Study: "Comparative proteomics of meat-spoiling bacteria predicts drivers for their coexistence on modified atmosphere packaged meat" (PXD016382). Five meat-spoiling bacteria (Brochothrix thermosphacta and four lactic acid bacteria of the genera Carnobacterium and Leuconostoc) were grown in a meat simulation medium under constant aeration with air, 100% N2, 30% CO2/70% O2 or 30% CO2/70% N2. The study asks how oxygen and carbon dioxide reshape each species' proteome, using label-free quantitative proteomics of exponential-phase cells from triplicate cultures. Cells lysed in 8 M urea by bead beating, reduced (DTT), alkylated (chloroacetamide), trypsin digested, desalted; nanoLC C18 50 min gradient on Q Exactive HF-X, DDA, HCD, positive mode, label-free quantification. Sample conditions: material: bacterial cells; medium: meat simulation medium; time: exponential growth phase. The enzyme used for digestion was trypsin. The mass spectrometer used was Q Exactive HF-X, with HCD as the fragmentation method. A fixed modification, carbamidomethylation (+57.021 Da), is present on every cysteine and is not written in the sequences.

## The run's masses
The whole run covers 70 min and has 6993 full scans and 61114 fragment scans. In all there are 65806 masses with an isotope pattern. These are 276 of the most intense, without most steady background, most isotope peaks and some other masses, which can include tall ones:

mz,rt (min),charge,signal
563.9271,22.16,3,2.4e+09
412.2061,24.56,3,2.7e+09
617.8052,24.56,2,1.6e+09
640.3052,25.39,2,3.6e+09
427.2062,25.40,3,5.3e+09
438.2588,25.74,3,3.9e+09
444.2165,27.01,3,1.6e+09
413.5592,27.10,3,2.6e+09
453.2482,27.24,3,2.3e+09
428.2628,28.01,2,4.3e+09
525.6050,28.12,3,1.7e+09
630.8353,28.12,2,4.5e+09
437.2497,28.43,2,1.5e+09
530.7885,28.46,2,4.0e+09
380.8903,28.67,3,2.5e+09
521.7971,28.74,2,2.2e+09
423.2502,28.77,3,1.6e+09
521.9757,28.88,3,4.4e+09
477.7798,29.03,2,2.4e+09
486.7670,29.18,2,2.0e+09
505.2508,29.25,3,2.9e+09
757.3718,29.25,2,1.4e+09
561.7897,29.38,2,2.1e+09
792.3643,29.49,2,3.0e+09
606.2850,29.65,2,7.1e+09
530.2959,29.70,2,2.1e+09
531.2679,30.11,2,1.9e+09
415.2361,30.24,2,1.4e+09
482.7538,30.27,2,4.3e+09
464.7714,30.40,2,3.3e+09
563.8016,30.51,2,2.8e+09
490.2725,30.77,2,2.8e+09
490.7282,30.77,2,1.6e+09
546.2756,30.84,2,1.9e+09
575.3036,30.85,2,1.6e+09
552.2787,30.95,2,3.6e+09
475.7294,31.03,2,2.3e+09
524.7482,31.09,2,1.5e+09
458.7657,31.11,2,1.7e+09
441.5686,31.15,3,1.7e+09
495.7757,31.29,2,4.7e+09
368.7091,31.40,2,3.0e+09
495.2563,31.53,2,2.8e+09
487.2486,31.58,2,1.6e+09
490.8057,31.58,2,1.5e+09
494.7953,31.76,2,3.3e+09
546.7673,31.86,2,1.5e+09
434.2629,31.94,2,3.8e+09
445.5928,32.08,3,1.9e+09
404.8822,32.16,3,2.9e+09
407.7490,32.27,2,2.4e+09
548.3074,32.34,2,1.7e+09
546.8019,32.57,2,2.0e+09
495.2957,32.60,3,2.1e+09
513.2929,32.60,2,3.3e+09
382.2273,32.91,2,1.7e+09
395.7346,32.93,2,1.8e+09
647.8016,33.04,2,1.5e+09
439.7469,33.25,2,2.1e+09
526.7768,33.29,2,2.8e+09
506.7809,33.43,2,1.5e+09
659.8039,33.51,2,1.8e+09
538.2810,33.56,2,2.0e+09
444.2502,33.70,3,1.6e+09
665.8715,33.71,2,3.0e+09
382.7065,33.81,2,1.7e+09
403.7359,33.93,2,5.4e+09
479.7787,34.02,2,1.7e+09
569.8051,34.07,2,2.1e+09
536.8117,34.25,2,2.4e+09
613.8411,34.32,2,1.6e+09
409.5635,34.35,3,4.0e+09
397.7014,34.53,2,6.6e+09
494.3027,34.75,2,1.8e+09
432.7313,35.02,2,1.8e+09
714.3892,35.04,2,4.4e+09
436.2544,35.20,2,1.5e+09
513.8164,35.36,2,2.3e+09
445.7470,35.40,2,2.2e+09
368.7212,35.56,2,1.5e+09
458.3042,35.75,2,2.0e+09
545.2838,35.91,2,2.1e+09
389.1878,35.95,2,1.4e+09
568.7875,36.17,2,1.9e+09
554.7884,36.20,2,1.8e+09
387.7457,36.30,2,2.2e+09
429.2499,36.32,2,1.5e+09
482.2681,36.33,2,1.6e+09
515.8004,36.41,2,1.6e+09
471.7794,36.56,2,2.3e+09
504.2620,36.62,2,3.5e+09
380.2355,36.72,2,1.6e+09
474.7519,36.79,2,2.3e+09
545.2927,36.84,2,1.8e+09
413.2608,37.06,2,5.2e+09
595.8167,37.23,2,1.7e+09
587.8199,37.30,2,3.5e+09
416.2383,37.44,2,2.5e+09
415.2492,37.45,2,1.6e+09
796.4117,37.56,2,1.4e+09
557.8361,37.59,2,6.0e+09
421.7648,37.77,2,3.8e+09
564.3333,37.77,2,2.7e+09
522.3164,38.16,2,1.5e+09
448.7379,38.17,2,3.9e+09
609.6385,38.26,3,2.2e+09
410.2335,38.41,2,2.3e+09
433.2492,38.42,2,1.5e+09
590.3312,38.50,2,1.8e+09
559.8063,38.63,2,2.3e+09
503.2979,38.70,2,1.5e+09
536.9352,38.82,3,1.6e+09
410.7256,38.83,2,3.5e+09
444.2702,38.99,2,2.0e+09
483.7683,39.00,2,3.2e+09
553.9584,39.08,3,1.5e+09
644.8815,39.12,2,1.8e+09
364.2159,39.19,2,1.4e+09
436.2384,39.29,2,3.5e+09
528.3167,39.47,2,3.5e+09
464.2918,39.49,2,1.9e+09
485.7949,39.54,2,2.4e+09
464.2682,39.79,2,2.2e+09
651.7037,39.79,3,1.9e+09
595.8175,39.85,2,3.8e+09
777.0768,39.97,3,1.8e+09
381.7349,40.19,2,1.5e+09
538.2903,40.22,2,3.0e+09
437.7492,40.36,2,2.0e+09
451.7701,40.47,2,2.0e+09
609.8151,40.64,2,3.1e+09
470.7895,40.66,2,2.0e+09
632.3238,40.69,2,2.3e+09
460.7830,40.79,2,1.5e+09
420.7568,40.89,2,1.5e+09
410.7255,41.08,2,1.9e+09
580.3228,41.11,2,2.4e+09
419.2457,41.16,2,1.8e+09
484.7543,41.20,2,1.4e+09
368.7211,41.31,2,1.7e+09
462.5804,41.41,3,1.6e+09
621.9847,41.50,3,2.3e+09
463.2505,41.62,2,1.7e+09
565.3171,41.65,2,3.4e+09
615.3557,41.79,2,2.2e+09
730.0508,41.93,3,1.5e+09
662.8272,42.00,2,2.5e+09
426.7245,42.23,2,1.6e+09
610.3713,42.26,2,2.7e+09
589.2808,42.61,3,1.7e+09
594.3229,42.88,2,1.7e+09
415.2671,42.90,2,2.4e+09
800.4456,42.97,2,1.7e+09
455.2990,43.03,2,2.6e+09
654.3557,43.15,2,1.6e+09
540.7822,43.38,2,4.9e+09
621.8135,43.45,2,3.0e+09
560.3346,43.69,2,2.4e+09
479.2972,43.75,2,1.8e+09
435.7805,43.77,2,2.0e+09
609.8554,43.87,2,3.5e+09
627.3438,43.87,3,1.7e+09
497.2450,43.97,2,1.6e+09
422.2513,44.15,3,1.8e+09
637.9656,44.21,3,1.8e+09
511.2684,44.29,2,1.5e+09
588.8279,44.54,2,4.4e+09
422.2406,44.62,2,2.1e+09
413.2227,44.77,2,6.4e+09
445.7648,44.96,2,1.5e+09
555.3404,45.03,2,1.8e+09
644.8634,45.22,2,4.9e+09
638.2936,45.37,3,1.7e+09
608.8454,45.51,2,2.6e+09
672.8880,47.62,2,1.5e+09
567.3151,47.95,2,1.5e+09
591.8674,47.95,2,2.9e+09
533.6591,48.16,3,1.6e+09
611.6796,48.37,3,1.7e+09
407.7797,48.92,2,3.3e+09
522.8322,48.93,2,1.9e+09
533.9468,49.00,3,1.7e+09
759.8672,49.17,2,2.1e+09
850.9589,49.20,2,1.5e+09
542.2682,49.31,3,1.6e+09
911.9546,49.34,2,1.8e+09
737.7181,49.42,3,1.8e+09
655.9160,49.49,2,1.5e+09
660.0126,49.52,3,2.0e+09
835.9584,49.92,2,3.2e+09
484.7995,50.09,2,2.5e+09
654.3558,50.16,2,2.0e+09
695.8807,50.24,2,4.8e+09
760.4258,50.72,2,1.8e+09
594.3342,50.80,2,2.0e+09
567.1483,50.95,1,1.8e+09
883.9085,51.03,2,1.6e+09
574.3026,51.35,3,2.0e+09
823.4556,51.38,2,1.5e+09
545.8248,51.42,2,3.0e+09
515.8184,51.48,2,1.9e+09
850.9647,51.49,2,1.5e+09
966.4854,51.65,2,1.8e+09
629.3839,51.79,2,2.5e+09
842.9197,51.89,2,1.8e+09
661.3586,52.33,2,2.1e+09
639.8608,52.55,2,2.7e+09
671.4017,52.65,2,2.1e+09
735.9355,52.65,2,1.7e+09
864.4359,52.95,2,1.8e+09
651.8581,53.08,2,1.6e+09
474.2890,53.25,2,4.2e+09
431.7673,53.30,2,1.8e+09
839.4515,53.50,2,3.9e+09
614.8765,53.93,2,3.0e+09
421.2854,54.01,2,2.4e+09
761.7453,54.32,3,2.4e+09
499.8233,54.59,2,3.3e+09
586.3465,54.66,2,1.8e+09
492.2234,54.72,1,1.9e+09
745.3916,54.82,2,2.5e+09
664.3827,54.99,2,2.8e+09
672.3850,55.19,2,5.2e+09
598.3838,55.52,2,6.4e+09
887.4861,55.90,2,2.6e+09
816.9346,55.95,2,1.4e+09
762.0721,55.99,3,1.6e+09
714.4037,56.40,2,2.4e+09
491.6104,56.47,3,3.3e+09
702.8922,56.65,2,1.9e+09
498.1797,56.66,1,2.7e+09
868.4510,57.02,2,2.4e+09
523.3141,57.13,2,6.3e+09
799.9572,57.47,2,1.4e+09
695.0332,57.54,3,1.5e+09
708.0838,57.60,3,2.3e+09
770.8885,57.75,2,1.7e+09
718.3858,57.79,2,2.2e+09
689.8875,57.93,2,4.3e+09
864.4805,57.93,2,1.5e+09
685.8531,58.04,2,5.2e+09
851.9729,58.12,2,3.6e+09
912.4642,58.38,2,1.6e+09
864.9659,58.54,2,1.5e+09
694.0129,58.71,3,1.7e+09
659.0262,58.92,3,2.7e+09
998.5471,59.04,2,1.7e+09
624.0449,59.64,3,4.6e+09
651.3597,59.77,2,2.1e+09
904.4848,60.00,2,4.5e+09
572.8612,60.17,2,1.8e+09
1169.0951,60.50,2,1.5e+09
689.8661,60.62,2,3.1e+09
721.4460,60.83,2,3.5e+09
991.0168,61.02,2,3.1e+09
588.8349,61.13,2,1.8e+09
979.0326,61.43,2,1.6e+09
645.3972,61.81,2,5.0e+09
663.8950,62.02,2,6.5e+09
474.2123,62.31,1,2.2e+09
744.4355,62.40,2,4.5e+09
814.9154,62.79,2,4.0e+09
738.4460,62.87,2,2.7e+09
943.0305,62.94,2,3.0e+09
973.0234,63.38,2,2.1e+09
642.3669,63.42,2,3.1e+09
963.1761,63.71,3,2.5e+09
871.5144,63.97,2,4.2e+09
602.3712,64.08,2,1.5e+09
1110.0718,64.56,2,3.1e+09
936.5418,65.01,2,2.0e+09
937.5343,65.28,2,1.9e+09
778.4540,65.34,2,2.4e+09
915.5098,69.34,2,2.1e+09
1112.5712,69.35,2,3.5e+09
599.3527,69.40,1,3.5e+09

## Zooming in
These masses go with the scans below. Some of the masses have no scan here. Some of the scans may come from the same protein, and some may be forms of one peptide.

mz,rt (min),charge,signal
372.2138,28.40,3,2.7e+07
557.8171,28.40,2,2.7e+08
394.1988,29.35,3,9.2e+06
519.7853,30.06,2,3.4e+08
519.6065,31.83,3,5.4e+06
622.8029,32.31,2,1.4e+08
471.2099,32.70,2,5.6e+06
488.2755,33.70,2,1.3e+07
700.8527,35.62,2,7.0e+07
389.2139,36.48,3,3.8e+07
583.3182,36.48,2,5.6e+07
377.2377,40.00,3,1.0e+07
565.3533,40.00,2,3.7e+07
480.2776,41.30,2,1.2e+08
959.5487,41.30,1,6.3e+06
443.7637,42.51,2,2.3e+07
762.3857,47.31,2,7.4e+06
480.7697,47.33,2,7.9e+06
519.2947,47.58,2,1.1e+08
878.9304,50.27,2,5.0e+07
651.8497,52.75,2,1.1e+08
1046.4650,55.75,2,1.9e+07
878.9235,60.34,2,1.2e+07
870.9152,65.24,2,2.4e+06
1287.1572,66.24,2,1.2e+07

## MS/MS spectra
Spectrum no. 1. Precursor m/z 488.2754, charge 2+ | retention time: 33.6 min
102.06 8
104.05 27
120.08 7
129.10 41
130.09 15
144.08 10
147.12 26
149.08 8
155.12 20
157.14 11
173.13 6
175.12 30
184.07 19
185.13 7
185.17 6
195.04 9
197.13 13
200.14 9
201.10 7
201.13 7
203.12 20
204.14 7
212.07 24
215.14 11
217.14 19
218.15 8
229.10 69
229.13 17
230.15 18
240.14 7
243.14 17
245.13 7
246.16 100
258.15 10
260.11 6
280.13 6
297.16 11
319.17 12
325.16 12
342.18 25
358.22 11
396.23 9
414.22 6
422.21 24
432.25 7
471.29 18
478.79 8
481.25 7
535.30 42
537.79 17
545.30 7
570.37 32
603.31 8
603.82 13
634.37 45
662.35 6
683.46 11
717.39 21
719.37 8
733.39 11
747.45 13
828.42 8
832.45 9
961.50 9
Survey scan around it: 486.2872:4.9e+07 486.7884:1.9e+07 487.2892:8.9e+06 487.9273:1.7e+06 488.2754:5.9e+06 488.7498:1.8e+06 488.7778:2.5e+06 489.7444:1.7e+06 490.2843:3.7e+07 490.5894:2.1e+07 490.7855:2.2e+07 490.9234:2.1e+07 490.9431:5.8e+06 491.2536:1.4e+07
Assignments: 147.12: y1; 218.15: y2; 422.21: y4; 535.30: y5; 634.37: y6; 747.45: y7; 229.10: b2; 342.18: b3; 129.10: y1-H2O; 130.09: y1-NH3; 200.14: y2-H2O; 201.13: y2-NH3; 358.22: y4-CH4SO; 570.37: y6-CH4SO; 683.46: y7-CH4SO; 212.07: b2-NH3; 325.16: b3-NH3; 201.10: a2; 104.05: imm M
Ranking:
1. NNIVLGM[+15.9949]AK: 99%
From: Peptide ABC transporter substrate-binding protein (MX635_07645, A0AAW8R9B1)

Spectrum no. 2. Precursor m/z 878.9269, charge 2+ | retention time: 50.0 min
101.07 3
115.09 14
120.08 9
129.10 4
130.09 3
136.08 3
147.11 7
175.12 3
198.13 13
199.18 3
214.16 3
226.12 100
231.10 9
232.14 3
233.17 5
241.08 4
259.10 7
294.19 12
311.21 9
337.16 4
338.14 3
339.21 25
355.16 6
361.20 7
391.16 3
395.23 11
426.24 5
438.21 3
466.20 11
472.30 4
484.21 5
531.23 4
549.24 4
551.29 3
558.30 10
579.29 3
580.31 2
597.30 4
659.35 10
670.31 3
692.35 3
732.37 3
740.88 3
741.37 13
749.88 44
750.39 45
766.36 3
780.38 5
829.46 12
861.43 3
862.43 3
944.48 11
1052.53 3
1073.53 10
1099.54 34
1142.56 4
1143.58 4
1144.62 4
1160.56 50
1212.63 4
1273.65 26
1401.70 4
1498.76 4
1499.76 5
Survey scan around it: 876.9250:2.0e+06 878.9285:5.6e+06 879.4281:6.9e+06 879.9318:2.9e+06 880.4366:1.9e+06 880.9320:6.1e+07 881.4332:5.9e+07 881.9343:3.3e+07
Assignments: 147.11: y1; 294.19: y2; 395.23: y3; 558.30: y4; 659.35: y5; 829.46: y7; 944.48: y8; 1073.53: y9; 1160.56: y10; 1273.65: y11; 1401.70: y12; 1498.76: y13; 749.88: y13^2+; 259.10: b2; 484.21: b4; 597.30: b5; 129.10: y1-H2O; 130.09: y1-NH3; 1142.56: y10-H2O; 692.35: y12-H2O^2+; 740.88: y13-H2O^2+; 741.37: y13-NH3^2+; 241.08: b2-H2O; 338.14: b3-H2O; 466.20: b4-H2O; 579.29: b5-H2O; 231.10: a2; 198.13: PQ-CO internal; 226.12: PQ internal; 337.16: EPQ-H2O internal; 339.21: PQI internal; 355.16: EPQ internal; 426.24: PQIS internal; 670.31: PQISED internal; 101.07: imm Q; 120.08: imm F; 136.08: imm Y; 750.39: y13^2+ 13C; 1499.76: y13 13C
Ranking:
1. EEPQISEDGLTYTFK: 99%
From: Peptide ABC transporter substrate-binding protein (MX635_07645, A0AAW8R9B1)

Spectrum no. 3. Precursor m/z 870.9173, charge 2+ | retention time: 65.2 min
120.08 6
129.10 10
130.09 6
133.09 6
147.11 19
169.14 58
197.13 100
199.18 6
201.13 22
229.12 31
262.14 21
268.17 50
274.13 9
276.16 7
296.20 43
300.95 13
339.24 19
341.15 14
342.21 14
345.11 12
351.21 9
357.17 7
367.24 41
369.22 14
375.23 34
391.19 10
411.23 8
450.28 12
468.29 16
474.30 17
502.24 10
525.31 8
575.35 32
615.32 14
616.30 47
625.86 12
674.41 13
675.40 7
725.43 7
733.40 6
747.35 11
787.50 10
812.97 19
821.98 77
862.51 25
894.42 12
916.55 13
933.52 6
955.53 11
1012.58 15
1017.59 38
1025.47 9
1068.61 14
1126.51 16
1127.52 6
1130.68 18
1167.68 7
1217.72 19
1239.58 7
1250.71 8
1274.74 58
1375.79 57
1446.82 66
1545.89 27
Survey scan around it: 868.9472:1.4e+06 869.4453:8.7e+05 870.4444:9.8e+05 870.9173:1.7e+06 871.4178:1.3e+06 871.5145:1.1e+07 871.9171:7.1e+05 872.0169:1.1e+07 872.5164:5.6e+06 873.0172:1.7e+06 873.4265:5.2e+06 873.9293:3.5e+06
Assignments: 147.11: y1; 276.16: y2; 391.19: y3; 616.30: y5; 747.35: y6; 894.42: y7; 1025.47: y8; 1126.51: y9; 1239.58: y10; 229.12: b2; 342.21: b3; 502.24: b4; 615.32: b5; 129.10: y1-H2O; 130.09: y1-NH3; 201.13: a2; 120.08: imm F
Ranking:
1. DLLCLTMFMPQN[+0.9840]EK: 98%
From: Peptide ABC transporter substrate-binding protein (MX635_07645, A0AAW8R9B1)

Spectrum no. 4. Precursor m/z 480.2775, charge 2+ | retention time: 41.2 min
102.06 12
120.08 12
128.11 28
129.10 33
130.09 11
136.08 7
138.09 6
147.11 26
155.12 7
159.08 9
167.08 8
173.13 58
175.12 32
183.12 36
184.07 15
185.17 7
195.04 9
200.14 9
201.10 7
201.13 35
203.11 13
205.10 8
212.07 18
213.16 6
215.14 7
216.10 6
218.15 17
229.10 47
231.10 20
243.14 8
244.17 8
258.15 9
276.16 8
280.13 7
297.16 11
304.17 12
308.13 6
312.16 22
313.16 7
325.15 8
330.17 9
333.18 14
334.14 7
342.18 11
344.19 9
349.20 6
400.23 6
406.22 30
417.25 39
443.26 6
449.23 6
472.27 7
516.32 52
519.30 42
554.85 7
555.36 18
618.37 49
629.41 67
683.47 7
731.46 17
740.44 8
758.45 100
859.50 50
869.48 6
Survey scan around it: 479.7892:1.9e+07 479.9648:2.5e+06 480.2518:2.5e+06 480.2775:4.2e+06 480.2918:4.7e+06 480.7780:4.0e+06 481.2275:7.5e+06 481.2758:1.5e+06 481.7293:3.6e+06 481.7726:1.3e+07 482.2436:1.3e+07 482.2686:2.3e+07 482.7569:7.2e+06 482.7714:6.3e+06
Against scan 1, the neutral mass is about 16.00 Da lighter. Recurring here: that scan's b2, y1 and y2. Shifted by that mass: that scan's y4 to 406.22, y5 to 519.30, y6 to 618.37, y7 to 731.46.
Assignments: 147.11: y1; 218.15: y2; 349.20: y3; 406.22: y4; 519.30: y5; 618.37: y6; 731.46: y7; 229.10: b2; 129.10: y1-H2O; 130.09: y1-NH3; 200.14: y2-H2O; 201.13: y2-NH3; 212.07: b2-NH3; 325.15: b3-NH3; 201.10: a2
Ranking:
1. NNIVLGMAK: 99%
From: Peptide ABC transporter substrate-binding protein (MX635_07645, A0AAW8R9B1)
Probable co-eluting peptide: VTELVLER (2+, m/z 479.79): 175.12: y1; 304.17: y2; 330.17: b3; 417.25: y3; 443.26: b4; 516.32: y4; 629.41: y5; 758.45: y6; 859.50: y7

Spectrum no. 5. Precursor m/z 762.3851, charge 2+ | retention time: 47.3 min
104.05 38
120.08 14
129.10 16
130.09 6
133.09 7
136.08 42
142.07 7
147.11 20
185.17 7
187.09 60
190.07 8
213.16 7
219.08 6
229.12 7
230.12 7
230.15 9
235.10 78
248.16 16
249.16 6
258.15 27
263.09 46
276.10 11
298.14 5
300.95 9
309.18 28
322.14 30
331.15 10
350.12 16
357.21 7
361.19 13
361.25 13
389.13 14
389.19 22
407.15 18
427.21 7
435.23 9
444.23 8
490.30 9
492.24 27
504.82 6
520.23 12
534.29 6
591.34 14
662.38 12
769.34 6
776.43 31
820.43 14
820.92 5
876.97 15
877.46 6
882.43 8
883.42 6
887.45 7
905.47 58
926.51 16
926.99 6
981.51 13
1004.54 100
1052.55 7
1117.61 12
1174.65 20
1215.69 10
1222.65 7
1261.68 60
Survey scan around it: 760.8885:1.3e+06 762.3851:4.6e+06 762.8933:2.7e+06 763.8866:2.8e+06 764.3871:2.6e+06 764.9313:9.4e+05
Assignments: 147.11: y1; 248.16: y2; 361.25: y3; 490.30: y4; 591.34: y5; 662.38: y6; 776.43: y7; 905.47: y8; 1004.54: y9; 1174.65: y11; 1261.68: y12; 263.09: b2; 350.12: b3; 407.15: b4; 520.23: b5; 129.10: y1-H2O; 130.09: y1-NH3; 230.15: y2-H2O; 887.45: y8-H2O; 444.23: y8-H2O^2+; 389.13: b4-H2O; 235.10: a2; 492.24: a5; 185.17: IV-CO internal; 213.16: IV internal; 219.08: MS internal; 229.12: VE internal; 258.15: SGI internal; 276.10: MSG internal; 389.19: MSGI internal; 104.05: imm M
Ranking:
1. MMSGIVENATEITK: 99%
From: Peptide ABC transporter substrate-binding protein (MX635_07645, A0AAW8R9B1)

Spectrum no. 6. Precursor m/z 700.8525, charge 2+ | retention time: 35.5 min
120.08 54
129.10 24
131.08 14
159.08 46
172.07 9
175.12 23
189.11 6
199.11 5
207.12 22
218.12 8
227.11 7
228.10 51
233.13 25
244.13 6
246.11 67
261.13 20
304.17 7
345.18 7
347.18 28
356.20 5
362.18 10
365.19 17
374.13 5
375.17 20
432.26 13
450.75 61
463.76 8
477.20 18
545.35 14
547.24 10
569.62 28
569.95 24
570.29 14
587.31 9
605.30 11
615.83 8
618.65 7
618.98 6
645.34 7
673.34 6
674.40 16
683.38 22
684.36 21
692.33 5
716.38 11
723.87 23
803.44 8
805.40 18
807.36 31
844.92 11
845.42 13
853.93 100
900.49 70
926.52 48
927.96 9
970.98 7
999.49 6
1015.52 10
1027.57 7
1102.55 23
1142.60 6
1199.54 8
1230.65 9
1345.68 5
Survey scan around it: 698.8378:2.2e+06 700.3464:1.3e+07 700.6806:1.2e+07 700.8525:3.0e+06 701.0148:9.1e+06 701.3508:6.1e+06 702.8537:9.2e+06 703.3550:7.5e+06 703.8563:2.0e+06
Assignments: 175.12: y1; 645.34: y5; 716.38: y6; 926.52: y8; 463.76: y8^2+; 1027.57: y9; 1142.60: y10; 172.07: b2; 374.13: b4; 692.33: parent-NH3^2+
Ranking:
1. NGSDTPLANENIR: 90%
From: Peptide ABC transporter substrate-binding protein (MX635_07645, A0AAW8R9B1)

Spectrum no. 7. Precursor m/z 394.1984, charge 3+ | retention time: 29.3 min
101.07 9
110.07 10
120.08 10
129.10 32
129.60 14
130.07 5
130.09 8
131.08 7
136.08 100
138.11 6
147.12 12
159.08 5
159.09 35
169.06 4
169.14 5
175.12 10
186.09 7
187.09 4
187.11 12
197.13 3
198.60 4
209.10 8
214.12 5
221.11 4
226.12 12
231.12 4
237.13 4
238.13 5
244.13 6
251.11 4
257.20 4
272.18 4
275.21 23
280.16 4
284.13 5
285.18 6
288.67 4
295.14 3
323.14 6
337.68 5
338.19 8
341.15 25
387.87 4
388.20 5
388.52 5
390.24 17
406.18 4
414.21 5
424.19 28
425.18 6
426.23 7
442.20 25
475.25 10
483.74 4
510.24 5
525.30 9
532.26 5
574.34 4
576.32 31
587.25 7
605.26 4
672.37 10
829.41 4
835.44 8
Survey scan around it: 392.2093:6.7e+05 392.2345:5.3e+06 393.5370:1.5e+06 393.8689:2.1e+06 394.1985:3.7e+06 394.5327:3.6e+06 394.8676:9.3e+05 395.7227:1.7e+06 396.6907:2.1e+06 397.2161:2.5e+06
Assignments: 147.12: y1; 275.21: y2; 138.11: y2^2+; 390.24: y3; 576.32: y4; 288.67: y4^2+; 226.12: b2; 341.15: b3; 442.20: b4; 605.26: b5; 129.10: y1-H2O; 130.09: y1-NH3; 257.20: y2-H2O; 129.60: y2-NH3^2+; 187.11: y3-NH3^2+; 209.10: b2-NH3; 323.14: b3-H2O; 424.19: b4-H2O; 587.25: b5-H2O; 414.21: a4; 388.52: parent-NH3^3+; 244.13: DK internal; 136.08: imm Y; 159.09: imm W
Ranking:
1. KN[-17.0265]DTYWDKK: 75%
From: Peptide ABC transporter substrate-binding protein (MX635_07645, A0AAW8R9B1), if the peptide is right

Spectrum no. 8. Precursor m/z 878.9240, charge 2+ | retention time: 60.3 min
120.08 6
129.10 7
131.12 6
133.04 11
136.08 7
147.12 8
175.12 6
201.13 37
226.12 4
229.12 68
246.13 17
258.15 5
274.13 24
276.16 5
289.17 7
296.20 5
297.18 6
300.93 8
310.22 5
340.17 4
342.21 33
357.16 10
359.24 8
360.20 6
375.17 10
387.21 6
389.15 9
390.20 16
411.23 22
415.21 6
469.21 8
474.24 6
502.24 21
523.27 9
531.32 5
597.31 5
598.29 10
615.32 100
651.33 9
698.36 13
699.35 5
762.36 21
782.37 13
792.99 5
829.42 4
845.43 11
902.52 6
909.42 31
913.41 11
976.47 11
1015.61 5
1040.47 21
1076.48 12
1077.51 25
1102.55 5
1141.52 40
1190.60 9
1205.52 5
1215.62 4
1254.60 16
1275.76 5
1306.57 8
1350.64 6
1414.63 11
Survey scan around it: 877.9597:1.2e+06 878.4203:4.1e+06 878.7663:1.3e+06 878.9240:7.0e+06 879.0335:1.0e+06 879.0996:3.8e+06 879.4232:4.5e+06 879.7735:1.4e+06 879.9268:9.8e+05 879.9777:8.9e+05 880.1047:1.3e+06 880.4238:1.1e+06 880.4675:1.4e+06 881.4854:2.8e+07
Assignments: 147.12: y1; 276.16: y2; 390.20: y3; 762.36: y6; 909.42: y7; 1040.47: y8; 1254.60: y10; 1414.63: y11; 229.12: b2; 342.21: b3; 502.24: b4; 1141.52: b9; 129.10: y1-H2O; 258.15: y2-H2O; 598.29: y5-NH3; 845.43: y7-CH4SO; 1077.51: y9-CH4SO; 1190.60: y10-CH4SO; 1350.64: y11-CH4SO; 698.36: b6-H2O; 976.47: b8-H2O; 201.13: a2; 474.24: a4; 226.12: PQ internal; 246.13: LC-CO internal; 274.13: LC internal; 340.17: PQN internal; 357.16: CLT-H2O internal; 375.17: CLT internal; 387.21: LLC internal; 469.21: PQNE internal; 120.08: imm F; 133.04: imm C(cam)
Ranking:
1. DLLCLTMFM[+15.9949]PQNEK as its M+1 isotope: 99%
From: Peptide ABC transporter substrate-binding protein (MX635_07645, A0AAW8R9B1)

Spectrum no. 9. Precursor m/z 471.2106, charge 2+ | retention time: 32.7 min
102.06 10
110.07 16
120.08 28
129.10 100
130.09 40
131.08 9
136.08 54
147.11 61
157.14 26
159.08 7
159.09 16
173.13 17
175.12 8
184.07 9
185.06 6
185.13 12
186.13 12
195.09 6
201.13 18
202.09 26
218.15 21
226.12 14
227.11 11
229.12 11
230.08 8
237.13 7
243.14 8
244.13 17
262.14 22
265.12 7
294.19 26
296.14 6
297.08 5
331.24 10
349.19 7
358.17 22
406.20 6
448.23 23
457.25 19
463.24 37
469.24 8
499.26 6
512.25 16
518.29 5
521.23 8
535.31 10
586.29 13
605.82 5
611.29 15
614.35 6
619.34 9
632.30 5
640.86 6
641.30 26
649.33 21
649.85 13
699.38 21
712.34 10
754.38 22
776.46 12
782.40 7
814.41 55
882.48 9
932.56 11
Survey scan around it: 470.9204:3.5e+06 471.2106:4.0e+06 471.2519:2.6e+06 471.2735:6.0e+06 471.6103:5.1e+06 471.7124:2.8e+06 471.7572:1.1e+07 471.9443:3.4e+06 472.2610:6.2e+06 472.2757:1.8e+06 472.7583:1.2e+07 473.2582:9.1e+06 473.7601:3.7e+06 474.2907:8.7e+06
Assignments: 147.11: y1; 262.14: y2; 448.23: y3; 611.29: y4; 712.34: y5; 230.08: b2; 129.10: y1-H2O; 130.09: y1-NH3; 244.13: y2-H2O; 202.09: a2; 136.08: imm Y; 159.09: imm W
Ranking:
1. NDTYWDK: 99%
From: Peptide ABC transporter substrate-binding protein (MX635_07645, A0AAW8R9B1)
Probable co-eluting peptide: LSNVDKIEYSSR (3+, m/z 470.92): 175.12: y1; 201.13: b2; 349.19: y3; 512.25: y4; 641.30: y5; 754.38: y6; 882.48: y7

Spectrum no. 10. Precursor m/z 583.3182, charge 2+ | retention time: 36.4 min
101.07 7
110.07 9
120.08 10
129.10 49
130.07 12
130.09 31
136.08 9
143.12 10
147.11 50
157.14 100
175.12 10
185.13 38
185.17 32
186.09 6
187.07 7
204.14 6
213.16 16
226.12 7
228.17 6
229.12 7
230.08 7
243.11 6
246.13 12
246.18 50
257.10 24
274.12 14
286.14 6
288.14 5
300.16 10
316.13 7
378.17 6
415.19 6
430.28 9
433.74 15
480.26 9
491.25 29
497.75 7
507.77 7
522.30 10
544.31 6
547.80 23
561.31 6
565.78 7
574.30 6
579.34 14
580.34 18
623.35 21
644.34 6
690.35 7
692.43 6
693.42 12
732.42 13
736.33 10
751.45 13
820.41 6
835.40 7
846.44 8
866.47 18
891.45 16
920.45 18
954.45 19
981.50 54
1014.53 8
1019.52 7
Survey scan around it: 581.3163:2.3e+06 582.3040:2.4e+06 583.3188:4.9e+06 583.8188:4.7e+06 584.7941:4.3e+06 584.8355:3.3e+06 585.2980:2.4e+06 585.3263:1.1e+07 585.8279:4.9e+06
Assignments: 147.11: y1; 246.18: y2; 522.30: y4; 623.35: y5; 751.45: y6; 866.47: y7; 433.74: y7^2+; 981.50: y8; 491.25: y8^2+; 547.80: y9^2+; 185.13: b2; 300.16: b3; 415.19: b4; 644.34: b6; 920.45: b8; 1019.52: b9; 129.10: y1-H2O; 130.09: y1-NH3; 228.17: y2-H2O; 157.14: a2; 229.12: LD internal; 378.17: TFE internal; 120.08: imm F
Ranking:
1. ALDDKTFEVK: 99%
From: Peptide ABC transporter substrate-binding protein (MX635_07645, A0AAW8R9B1)

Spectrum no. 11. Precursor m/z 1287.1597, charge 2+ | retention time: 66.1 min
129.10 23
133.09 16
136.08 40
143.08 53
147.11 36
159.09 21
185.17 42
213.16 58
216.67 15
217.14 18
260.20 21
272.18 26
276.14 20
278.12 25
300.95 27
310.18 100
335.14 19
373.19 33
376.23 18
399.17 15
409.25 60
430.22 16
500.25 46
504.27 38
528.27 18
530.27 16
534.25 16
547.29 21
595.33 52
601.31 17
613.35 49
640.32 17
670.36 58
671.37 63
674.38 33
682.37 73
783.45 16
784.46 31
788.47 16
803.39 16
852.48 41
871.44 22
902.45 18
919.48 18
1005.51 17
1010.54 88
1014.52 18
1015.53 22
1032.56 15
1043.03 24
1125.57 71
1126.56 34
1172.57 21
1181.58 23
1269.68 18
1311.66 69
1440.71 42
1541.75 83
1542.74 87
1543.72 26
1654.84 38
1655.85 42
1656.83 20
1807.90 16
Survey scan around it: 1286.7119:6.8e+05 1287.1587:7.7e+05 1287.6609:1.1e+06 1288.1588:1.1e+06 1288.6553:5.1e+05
Assignments: 147.11: y1; 310.18: y2; 409.25: y3; 595.33: y4; 682.37: y5; 852.48: y7; 1010.54: y9; 1125.57: y10; 1311.66: y11; 1440.71: y12; 1541.75: y13; 1654.84: y14; 213.16: b2; 376.23: b3; 547.29: b5; 919.48: b8; 129.10: y1-H2O; 1172.57: y20-NH3^2+; 530.27: b5-NH3; 902.45: b8-NH3; 1015.53: b9-NH3; 185.17: a2; 276.14: FQ internal; 278.12: YN internal; 335.14: YNG internal; 373.19: PFQ internal; 430.22: GPFQ internal; 136.08: imm Y; 159.09: imm W; 1542.74: y13 13C; 1655.85: y14 13C
Ranking:
1. LVYNGPFQLTEWDGTGLSWVYK: 99%
From: Peptide ABC transporter substrate-binding protein (MX635_07645, A0AAW8R9B1)

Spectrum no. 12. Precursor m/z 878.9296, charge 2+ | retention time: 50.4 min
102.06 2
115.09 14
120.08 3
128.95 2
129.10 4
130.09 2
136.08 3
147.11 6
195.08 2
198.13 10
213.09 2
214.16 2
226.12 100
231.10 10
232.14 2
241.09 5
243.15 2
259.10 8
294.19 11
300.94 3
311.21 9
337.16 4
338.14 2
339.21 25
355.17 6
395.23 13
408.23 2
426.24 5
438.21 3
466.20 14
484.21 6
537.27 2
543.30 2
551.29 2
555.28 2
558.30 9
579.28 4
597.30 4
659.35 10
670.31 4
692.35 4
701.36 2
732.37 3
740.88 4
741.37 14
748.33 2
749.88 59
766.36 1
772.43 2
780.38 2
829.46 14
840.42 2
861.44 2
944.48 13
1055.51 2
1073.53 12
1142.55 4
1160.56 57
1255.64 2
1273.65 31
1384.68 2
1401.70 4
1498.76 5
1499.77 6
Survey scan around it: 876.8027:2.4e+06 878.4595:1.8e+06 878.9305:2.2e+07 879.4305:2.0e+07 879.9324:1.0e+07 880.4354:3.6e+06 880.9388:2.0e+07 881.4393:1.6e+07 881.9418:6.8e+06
The same precursor as scan 2 and at about the same time. The peaks in common include that scan's y7, y8, y9, y10, y11, y12, y13 and y13^2+.
Assignments: 147.11: y1; 294.19: y2; 395.23: y3; 558.30: y4; 659.35: y5; 772.43: y6; 829.46: y7; 944.48: y8; 1073.53: y9; 537.27: y9^2+; 1160.56: y10; 1273.65: y11; 1401.70: y12; 701.36: y12^2+; 1498.76: y13; 749.88: y13^2+; 259.10: b2; 484.21: b4; 597.30: b5; 129.10: y1-H2O; 130.09: y1-NH3; 1055.51: y9-H2O; 1142.55: y10-H2O; 1255.64: y11-H2O; 1384.68: y12-NH3; 692.35: y12-H2O^2+; 740.88: y13-H2O^2+; 741.37: y13-NH3^2+; 241.09: b2-H2O; 338.14: b3-H2O; 466.20: b4-H2O; 579.28: b5-H2O; 102.06: a1; 231.10: a2; 198.13: PQ-CO internal; 226.12: PQ internal; 337.16: EPQ-H2O internal; 339.21: PQI internal; 355.17: EPQ internal; 426.24: PQIS internal; 555.28: PQISE internal; 670.31: PQISED internal; 120.08: imm F; 136.08: imm Y; 1499.77: y13 13C
Ranking:
1. EEPQISEDGLTYTFK: 99%
From: Peptide ABC transporter substrate-binding protein (MX635_07645, A0AAW8R9B1)

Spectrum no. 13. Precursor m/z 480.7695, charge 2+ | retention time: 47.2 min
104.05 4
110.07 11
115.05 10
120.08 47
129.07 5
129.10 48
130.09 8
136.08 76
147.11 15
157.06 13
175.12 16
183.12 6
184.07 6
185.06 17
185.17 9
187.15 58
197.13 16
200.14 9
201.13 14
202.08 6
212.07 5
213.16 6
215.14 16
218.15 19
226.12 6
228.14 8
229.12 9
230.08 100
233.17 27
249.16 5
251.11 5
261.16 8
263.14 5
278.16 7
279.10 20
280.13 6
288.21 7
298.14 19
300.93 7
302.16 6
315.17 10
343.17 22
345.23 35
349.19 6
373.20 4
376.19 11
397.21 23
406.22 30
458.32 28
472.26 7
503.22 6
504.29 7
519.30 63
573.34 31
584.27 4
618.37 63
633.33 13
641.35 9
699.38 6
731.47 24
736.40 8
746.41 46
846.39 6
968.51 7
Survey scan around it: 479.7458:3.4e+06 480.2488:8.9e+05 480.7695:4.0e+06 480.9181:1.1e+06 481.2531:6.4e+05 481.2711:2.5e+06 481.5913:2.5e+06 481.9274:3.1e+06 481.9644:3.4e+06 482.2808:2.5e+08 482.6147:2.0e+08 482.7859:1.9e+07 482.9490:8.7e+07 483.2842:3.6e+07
Relative to scan 4, the neutral mass is about 0.98 Da heavier. Shared peaks include scan 4's y1, y2, y3, y4, y5 and y6. Moved by the same mass: scan 4's b2 to 230.08.
Assignments: 147.11: y1; 218.15: y2; 349.19: y3; 406.22: y4; 519.30: y5; 618.37: y6; 230.08: b2; 343.17: b3; 129.10: y1-H2O; 130.09: y1-NH3; 200.14: y2-H2O; 201.13: y2-NH3; 212.07: b2-H2O; 202.08: a2; 315.17: a3; 302.16: LGM internal; 373.20: LGMA internal; 104.05: imm M
Ranking:
1. NN[+0.9840]IVLGMAK: 55%
2. N[+0.9840]NIVLGMAK: 45%
Localization is not certain.
From: Peptide ABC transporter substrate-binding protein (MX635_07645, A0AAW8R9B1)

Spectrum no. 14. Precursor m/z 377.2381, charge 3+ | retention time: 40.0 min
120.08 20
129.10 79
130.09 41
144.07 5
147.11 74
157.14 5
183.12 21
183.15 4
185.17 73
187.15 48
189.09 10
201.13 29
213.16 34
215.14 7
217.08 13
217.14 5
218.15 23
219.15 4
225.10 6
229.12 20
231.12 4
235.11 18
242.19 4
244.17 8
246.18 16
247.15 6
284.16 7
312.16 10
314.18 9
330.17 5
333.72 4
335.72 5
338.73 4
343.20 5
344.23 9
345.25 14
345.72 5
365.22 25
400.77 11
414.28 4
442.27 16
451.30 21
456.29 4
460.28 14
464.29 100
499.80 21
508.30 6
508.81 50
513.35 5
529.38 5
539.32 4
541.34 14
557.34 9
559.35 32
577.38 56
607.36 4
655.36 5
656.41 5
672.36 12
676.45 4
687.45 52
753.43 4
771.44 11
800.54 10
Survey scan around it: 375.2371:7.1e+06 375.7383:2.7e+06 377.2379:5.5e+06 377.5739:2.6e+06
Assignments: 147.11: y1; 246.18: y2; 345.25: y3; 460.28: y4; 559.35: y5; 687.45: y6; 344.23: y6^2+; 800.54: y7; 400.77: y7^2+; 451.30: y8^2+; 508.81: y9^2+; 229.12: b2; 330.17: b3; 335.72: b6^2+; 129.10: y1-H2O; 130.09: y1-NH3; 442.27: y4-H2O; 541.34: y5-H2O; 499.80: y9-H2O^2+; 312.16: b3-H2O; 201.13: a2; 187.15: TI-CO internal; 189.09: DT-CO internal; 215.14: TI internal; 217.08: DT internal; 242.19: IK internal; 314.18: VDV internal; 343.20: KVD internal; 456.29: IKVD internal
Ranking:
1. LDTIKVDVVK: 99%
From: Peptide ABC transporter substrate-binding protein (MX635_07645, A0AAW8R9B1)

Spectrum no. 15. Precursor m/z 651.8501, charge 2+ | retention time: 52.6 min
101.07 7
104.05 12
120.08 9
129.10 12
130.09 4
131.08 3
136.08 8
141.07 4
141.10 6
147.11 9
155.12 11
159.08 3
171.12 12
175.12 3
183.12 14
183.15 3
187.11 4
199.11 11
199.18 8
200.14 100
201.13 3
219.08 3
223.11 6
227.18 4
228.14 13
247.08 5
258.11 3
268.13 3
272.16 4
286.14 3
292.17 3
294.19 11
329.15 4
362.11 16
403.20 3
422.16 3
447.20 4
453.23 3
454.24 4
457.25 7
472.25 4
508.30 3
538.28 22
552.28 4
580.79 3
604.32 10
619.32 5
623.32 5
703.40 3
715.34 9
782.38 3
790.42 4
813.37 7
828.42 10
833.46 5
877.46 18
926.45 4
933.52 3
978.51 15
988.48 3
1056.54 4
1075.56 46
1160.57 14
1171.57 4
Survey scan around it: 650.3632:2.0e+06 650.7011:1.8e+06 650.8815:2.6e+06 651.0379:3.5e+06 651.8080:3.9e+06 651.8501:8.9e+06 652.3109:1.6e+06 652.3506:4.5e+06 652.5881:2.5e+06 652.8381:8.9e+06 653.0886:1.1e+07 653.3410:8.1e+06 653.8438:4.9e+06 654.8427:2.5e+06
Assignments: 147.11: y1; 294.19: y2; 457.25: y3; 604.32: y4; 703.40: y5; 790.42: y6; 877.46: y7; 978.51: y8; 1075.56: y9; 538.28: y9^2+; 228.14: b2; 129.10: y1-H2O; 130.09: y1-NH3; 200.14: a2; 171.12: PT-CO internal; 187.11: SV internal; 199.11: PT internal; 268.13: PTS-H2O internal; 286.14: PTS internal; 472.25: PTSSV internal; 619.32: PTSSVF internal; 120.08: imm F; 136.08: imm Y
Ranking:
1. NIPTSSVFYFK: 99%
From: Peptide ABC transporter substrate-binding protein (MX635_07645, A0AAW8R9B1)
Probable co-eluting peptide: MDDIIYEEFK (2+, m/z 651.81): 247.08: b2; 362.11: b3; 552.28: y4; 715.34: y5; 828.42: y6; 1056.54: y8; 1171.57: y9

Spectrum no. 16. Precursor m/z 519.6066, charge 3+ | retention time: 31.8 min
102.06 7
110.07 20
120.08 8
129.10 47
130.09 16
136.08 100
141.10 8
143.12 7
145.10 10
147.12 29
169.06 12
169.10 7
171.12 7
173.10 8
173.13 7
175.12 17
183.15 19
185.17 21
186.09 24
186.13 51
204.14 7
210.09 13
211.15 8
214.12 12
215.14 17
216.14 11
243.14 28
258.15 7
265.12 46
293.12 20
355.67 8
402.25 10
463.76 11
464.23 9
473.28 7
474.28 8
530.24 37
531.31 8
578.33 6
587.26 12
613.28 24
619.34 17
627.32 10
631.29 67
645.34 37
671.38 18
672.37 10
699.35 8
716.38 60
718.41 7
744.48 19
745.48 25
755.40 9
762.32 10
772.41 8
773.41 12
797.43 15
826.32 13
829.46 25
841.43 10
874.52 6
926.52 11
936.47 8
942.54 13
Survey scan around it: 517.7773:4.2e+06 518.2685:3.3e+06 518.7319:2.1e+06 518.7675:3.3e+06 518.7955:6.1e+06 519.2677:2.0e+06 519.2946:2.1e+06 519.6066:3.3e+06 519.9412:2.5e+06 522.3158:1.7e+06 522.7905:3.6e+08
Relative to scan 6, the neutral mass is about 156.11 Da heavier. The peaks in common include scan 6's y1, y5, y6, y8 and y8^2+. Shifted by that mass: scan 6's b4 to 530.24 (b5 here).
Assignments: 175.12: y1; 402.25: y3; 645.34: y5; 716.38: y6; 829.46: y7; 926.52: y8; 463.76: y8^2+; 530.24: b5; 631.29: b6; 841.43: b8; 699.35: y6-NH3; 613.28: b6-H2O; 355.67: b7-H2O^2+; 102.06: imm E
Ranking:
1. RNGSDTPLANENIR: 99%
From: Peptide ABC transporter substrate-binding protein (MX635_07645, A0AAW8R9B1)

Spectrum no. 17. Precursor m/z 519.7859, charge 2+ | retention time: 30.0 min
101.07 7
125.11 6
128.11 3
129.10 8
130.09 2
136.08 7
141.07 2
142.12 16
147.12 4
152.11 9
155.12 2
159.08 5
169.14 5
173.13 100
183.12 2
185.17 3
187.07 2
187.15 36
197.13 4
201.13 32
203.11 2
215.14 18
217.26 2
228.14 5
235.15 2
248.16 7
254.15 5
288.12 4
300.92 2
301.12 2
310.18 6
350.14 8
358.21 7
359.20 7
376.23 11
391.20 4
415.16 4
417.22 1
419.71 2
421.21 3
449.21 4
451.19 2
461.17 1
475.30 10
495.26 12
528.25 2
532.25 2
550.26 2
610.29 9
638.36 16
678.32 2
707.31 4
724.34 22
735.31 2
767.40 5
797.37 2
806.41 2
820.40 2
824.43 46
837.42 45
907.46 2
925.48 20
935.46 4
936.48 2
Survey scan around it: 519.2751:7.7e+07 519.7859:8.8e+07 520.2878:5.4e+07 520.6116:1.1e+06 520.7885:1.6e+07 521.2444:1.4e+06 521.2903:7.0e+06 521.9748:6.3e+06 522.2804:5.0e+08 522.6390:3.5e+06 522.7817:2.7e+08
Assignments: 147.12: y1; 248.16: y2; 376.23: y3; 475.30: y4; 638.36: y5; 767.40: y6; 824.43: y7; 925.48: y8; 215.14: b2; 129.10: y1-H2O; 130.09: y1-NH3; 358.21: y3-H2O; 359.20: y3-NH3; 806.41: y7-H2O; 907.46: y8-H2O; 197.13: b2-H2O; 254.15: b3-H2O; 187.15: a2; 288.12: TGE internal; 350.14: GEY internal; 391.20: YVQ internal; 449.21: GEYV internal; 451.19: TGEY internal; 101.07: imm Q; 136.08: imm Y
Ranking:
1. LTGEYVQTK: 99%
From: Peptide ABC transporter substrate-binding protein (MX635_07645, A0AAW8R9B1)

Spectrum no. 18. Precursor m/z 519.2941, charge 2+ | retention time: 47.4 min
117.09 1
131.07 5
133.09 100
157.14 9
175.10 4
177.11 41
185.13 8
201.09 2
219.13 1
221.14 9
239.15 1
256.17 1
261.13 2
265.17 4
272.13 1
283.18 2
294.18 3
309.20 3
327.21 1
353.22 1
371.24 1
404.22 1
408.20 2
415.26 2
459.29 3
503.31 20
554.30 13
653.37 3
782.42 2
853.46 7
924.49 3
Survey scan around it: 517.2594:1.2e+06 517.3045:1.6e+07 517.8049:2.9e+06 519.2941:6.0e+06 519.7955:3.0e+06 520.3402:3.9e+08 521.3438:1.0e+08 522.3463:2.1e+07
Assignments: 294.18: y2; 554.30: y4; 653.37: y5; 782.42: y6; 853.46: y7; 924.49: y8; 185.13: b2; 256.17: b3; 157.14: a2
Ranking:
1. LAAEVPYFK: 99%
From: Peptide ABC transporter substrate-binding protein (MX635_07645, A0AAW8R9B1)

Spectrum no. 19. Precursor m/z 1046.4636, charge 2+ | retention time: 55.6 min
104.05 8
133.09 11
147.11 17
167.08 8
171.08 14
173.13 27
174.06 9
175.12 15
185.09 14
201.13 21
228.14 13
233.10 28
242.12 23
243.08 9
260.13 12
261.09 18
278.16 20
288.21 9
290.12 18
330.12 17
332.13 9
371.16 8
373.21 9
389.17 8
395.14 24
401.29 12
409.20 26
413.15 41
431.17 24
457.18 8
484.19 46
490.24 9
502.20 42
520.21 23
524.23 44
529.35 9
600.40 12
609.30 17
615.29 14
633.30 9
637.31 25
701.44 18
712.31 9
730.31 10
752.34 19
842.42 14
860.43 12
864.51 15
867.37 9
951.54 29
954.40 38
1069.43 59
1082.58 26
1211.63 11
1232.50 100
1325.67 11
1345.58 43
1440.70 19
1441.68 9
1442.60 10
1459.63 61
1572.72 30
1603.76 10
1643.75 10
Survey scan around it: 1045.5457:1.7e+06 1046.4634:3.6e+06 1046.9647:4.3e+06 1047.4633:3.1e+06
Assignments: 147.11: y1; 278.16: y2; 409.20: y3; 524.23: y4; 637.31: y5; 752.34: y6; 867.37: y7; 954.40: y8; 1069.43: y9; 1232.50: y10; 1345.58: y11; 1459.63: y12; 730.31: y12^2+; 1572.72: y13; 1643.75: y14; 261.09: b2; 520.21: b5; 633.30: b6; 860.43: b8; 1442.60: y12-NH3; 243.08: b2-H2O; 330.12: b3-H2O; 431.17: b4-H2O; 502.20: b5-H2O; 615.29: b6-H2O; 842.42: b8-H2O; 233.10: a2; 228.14: LN internal; 242.12: STA-H2O internal; 260.13: STA internal; 373.21: STAL internal; 104.05: imm M
Ranking:
1. EMSTALNLYDSDDIDMMK: 99%
From: Peptide ABC transporter substrate-binding protein (MX635_07645, A0AAW8R9B1)

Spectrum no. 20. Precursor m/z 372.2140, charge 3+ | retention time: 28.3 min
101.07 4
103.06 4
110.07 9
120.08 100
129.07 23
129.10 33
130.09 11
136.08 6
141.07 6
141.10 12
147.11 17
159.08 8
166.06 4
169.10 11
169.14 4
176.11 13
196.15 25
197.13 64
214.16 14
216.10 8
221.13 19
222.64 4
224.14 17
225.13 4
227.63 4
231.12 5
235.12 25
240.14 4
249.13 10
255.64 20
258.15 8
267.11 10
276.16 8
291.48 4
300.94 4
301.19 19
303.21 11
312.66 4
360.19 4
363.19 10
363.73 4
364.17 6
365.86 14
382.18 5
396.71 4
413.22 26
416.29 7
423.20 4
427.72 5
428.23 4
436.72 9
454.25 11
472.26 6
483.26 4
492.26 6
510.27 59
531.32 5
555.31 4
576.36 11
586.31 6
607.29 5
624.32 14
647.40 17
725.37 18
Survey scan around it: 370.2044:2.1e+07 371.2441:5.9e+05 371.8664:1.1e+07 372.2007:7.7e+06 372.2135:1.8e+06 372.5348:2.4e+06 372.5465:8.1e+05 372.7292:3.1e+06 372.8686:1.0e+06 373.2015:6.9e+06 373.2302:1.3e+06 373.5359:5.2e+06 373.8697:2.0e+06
Assignments: 147.11: y1; 303.21: y3; 416.29: y4; 531.32: y5; 483.26: b5; 129.10: y1-H2O; 130.09: y1-NH3; 159.08: a2
Ranking:
1. GEKPATDLGVK: 90%
From: Peptide ABC transporter substrate-binding protein (MX635_07645, A0AAW8R9B1)
Probable co-eluting peptide: QIFTNPHEK (3+, m/z 371.87): 276.16: y2; 413.22: y3; 510.27: y4; 624.32: y5; 725.37: y6

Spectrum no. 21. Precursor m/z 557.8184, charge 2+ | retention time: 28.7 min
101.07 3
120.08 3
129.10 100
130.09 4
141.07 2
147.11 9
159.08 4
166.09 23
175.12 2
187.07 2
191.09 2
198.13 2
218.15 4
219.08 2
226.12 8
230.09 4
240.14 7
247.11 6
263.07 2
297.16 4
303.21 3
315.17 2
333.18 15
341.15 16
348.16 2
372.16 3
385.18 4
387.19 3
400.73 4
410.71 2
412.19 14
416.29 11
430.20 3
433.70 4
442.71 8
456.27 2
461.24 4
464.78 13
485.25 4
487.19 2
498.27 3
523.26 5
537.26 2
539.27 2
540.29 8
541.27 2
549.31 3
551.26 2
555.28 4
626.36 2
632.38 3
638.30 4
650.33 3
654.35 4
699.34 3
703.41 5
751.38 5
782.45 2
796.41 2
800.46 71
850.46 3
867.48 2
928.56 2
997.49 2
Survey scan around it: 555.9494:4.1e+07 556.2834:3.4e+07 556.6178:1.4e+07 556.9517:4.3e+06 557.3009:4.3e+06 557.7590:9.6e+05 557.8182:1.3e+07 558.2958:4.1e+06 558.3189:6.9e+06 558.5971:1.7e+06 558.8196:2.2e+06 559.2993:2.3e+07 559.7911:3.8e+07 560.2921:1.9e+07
The same neutral mass as scan 20, in a different charge state and at about the same time. The peaks in common include scan 20's y1, y3 and y4.
Assignments: 147.11: y1; 303.21: y3; 416.29: y4; 632.38: y6; 703.41: y7; 800.46: y8; 400.73: y8^2+; 928.56: y9; 464.78: y9^2+; 187.07: b2; 315.17: b3; 699.34: b7; 129.10: y1-H2O; 130.09: y1-NH3; 782.45: y8-H2O; 456.27: y9-NH3^2+; 297.16: b3-H2O; 159.08: a2; 549.31: parent-NH3^2+; 385.18: PATD internal; 387.19: TDLG internal; 498.27: PATDL internal; 555.28: PATDLG internal
Ranking:
1. GEKPATDLGVK: 99%
From: Peptide ABC transporter substrate-binding protein (MX635_07645, A0AAW8R9B1)

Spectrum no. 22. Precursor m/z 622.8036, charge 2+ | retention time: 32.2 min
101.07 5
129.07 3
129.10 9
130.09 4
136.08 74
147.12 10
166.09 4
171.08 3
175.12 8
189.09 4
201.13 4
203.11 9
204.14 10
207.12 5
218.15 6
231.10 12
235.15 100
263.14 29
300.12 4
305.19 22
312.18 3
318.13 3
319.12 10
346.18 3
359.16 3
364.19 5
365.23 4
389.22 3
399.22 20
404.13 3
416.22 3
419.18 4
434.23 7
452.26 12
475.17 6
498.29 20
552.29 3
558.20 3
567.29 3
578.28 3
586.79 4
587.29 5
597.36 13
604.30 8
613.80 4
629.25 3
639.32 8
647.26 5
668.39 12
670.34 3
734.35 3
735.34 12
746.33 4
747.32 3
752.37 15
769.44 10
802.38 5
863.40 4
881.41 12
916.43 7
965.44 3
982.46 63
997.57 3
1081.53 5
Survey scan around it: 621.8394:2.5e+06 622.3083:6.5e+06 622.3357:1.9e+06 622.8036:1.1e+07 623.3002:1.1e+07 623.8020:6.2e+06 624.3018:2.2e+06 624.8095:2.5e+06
Assignments: 147.12: y1; 218.15: y2; 452.26: y4; 567.29: y5; 752.37: y7; 881.41: y8; 982.46: y9; 1081.53: y10; 263.14: b2; 364.19: b3; 129.10: y1-H2O; 130.09: y1-NH3; 201.13: y2-NH3; 734.35: y7-H2O; 735.34: y7-NH3; 863.40: y8-H2O; 965.44: y9-NH3; 346.18: b3-H2O; 235.15: a2; 613.80: parent-H2O^2+; 203.11: TE-CO internal; 231.10: TE internal; 359.16: TEQ internal; 101.07: imm Q; 136.08: imm Y
Ranking:
1. YVTEQGDSFAK: 99%
From: Peptide ABC transporter substrate-binding protein (MX635_07645, A0AAW8R9B1)
Probable co-eluting peptide: ESINYSYNQK (2+, m/z 623.30): 389.22: y3; 552.29: y4; 639.32: y5; 802.38: y6; 916.43: y7

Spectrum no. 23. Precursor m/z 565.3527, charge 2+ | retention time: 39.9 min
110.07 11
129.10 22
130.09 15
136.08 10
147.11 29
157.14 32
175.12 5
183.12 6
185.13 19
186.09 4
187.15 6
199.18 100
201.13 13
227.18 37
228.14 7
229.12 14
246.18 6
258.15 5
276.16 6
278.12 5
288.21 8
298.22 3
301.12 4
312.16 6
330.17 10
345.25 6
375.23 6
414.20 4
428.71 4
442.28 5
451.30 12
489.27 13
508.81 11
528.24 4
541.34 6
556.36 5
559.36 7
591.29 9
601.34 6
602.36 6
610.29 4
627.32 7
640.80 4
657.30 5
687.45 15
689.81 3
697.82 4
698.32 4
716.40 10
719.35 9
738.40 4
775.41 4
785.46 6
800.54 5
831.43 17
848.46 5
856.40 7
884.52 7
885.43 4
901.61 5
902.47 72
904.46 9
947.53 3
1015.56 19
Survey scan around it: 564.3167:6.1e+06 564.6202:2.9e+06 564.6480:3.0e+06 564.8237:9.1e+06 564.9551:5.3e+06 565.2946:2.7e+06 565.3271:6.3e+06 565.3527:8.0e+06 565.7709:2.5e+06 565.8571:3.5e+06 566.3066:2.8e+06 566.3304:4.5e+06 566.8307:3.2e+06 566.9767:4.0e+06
The same neutral mass as scan 14, in a different charge state and at about the same time. Shared peaks include scan 14's y1, y2, y3, y5, y6, y7, y8^2+ and y9^2+.
Assignments: 147.11: y1; 246.18: y2; 345.25: y3; 559.36: y5; 687.45: y6; 800.54: y7; 451.30: y8^2+; 508.81: y9^2+; 229.12: b2; 330.17: b3; 785.46: b7; 884.52: b8; 129.10: y1-H2O; 130.09: y1-NH3; 442.28: y4-H2O; 541.34: y5-H2O; 312.16: b3-H2O; 201.13: a2
Ranking:
1. LDTIKVDVVK: 99%
From: Peptide ABC transporter substrate-binding protein (MX635_07645, A0AAW8R9B1)

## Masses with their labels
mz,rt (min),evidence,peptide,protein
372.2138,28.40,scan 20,GEKPATDLGVK,Peptide ABC transporter substrate-binding protein (A0AAW8R9B1)
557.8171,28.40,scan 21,GEKPATDLGVK,Peptide ABC transporter substrate-binding protein (A0AAW8R9B1)
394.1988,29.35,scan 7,KN[-17.0265]DTYWDKK (uncertain),"Peptide ABC transporter substrate-binding protein (A0AAW8R9B1), if the peptide is right"
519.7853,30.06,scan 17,LTGEYVQTK,Peptide ABC transporter substrate-binding protein (A0AAW8R9B1)
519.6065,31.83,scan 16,RNGSDTPLANENIR,Peptide ABC transporter substrate-binding protein (A0AAW8R9B1)
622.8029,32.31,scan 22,YVTEQGDSFAK,Peptide ABC transporter substrate-binding protein (A0AAW8R9B1)
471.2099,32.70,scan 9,NDTYWDK,Peptide ABC transporter substrate-binding protein (A0AAW8R9B1)
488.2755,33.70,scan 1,NNIVLGM[+15.9949]AK,Peptide ABC transporter substrate-binding protein (A0AAW8R9B1)
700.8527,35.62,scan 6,NGSDTPLANENIR,Peptide ABC transporter substrate-binding protein (A0AAW8R9B1)
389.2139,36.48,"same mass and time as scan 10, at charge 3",ALDDKTFEVK,Peptide ABC transporter substrate-binding protein (A0AAW8R9B1)
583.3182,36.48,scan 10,ALDDKTFEVK,Peptide ABC transporter substrate-binding protein (A0AAW8R9B1)
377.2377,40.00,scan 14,LDTIKVDVVK,Peptide ABC transporter substrate-binding protein (A0AAW8R9B1)
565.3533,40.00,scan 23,LDTIKVDVVK,Peptide ABC transporter substrate-binding protein (A0AAW8R9B1)
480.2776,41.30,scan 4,NNIVLGMAK,Peptide ABC transporter substrate-binding protein (A0AAW8R9B1)
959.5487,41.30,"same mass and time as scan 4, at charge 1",NNIVLGMAK,Peptide ABC transporter substrate-binding protein (A0AAW8R9B1)
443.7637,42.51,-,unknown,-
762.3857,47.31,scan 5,MMSGIVENATEITK,Peptide ABC transporter substrate-binding protein (A0AAW8R9B1)
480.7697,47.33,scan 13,NN[+0.9840]IVLGMAK (site uncertain),Peptide ABC transporter substrate-binding protein (A0AAW8R9B1)
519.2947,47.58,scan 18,LAAEVPYFK,Peptide ABC transporter substrate-binding protein (A0AAW8R9B1)
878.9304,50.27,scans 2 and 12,EEPQISEDGLTYTFK,Peptide ABC transporter substrate-binding protein (A0AAW8R9B1)
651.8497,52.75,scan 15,NIPTSSVFYFK,Peptide ABC transporter substrate-binding protein (A0AAW8R9B1)
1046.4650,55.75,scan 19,EMSTALNLYDSDDIDMMK,Peptide ABC transporter substrate-binding protein (A0AAW8R9B1)
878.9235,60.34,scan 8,DLLCLTMFM[+15.9949]PQNEK as its M+1 isotope,Peptide ABC transporter substrate-binding protein (A0AAW8R9B1)
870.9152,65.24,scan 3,DLLCLTMFMPQN[+0.9840]EK,Peptide ABC transporter substrate-binding protein (A0AAW8R9B1)
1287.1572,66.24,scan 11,LVYNGPFQLTEWDGTGLSWVYK,Peptide ABC transporter substrate-binding protein (A0AAW8R9B1)

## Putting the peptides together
- Scans 1, 2, 3, 4, 5, 6, 8, 9, 10, 11, 12, 13, 14, 15, 16, 17, 18, 19, 20, 21, 22 and 23: 16 peptides of Peptide ABC transporter substrate-binding protein (MX635_07645, A0AAW8R9B1). These scans cover residues 86-109, 146-214, 219-240, 242-248, 253-289, 297-307 and 312-325 of its 559 residues. Scan 7 may belong here too.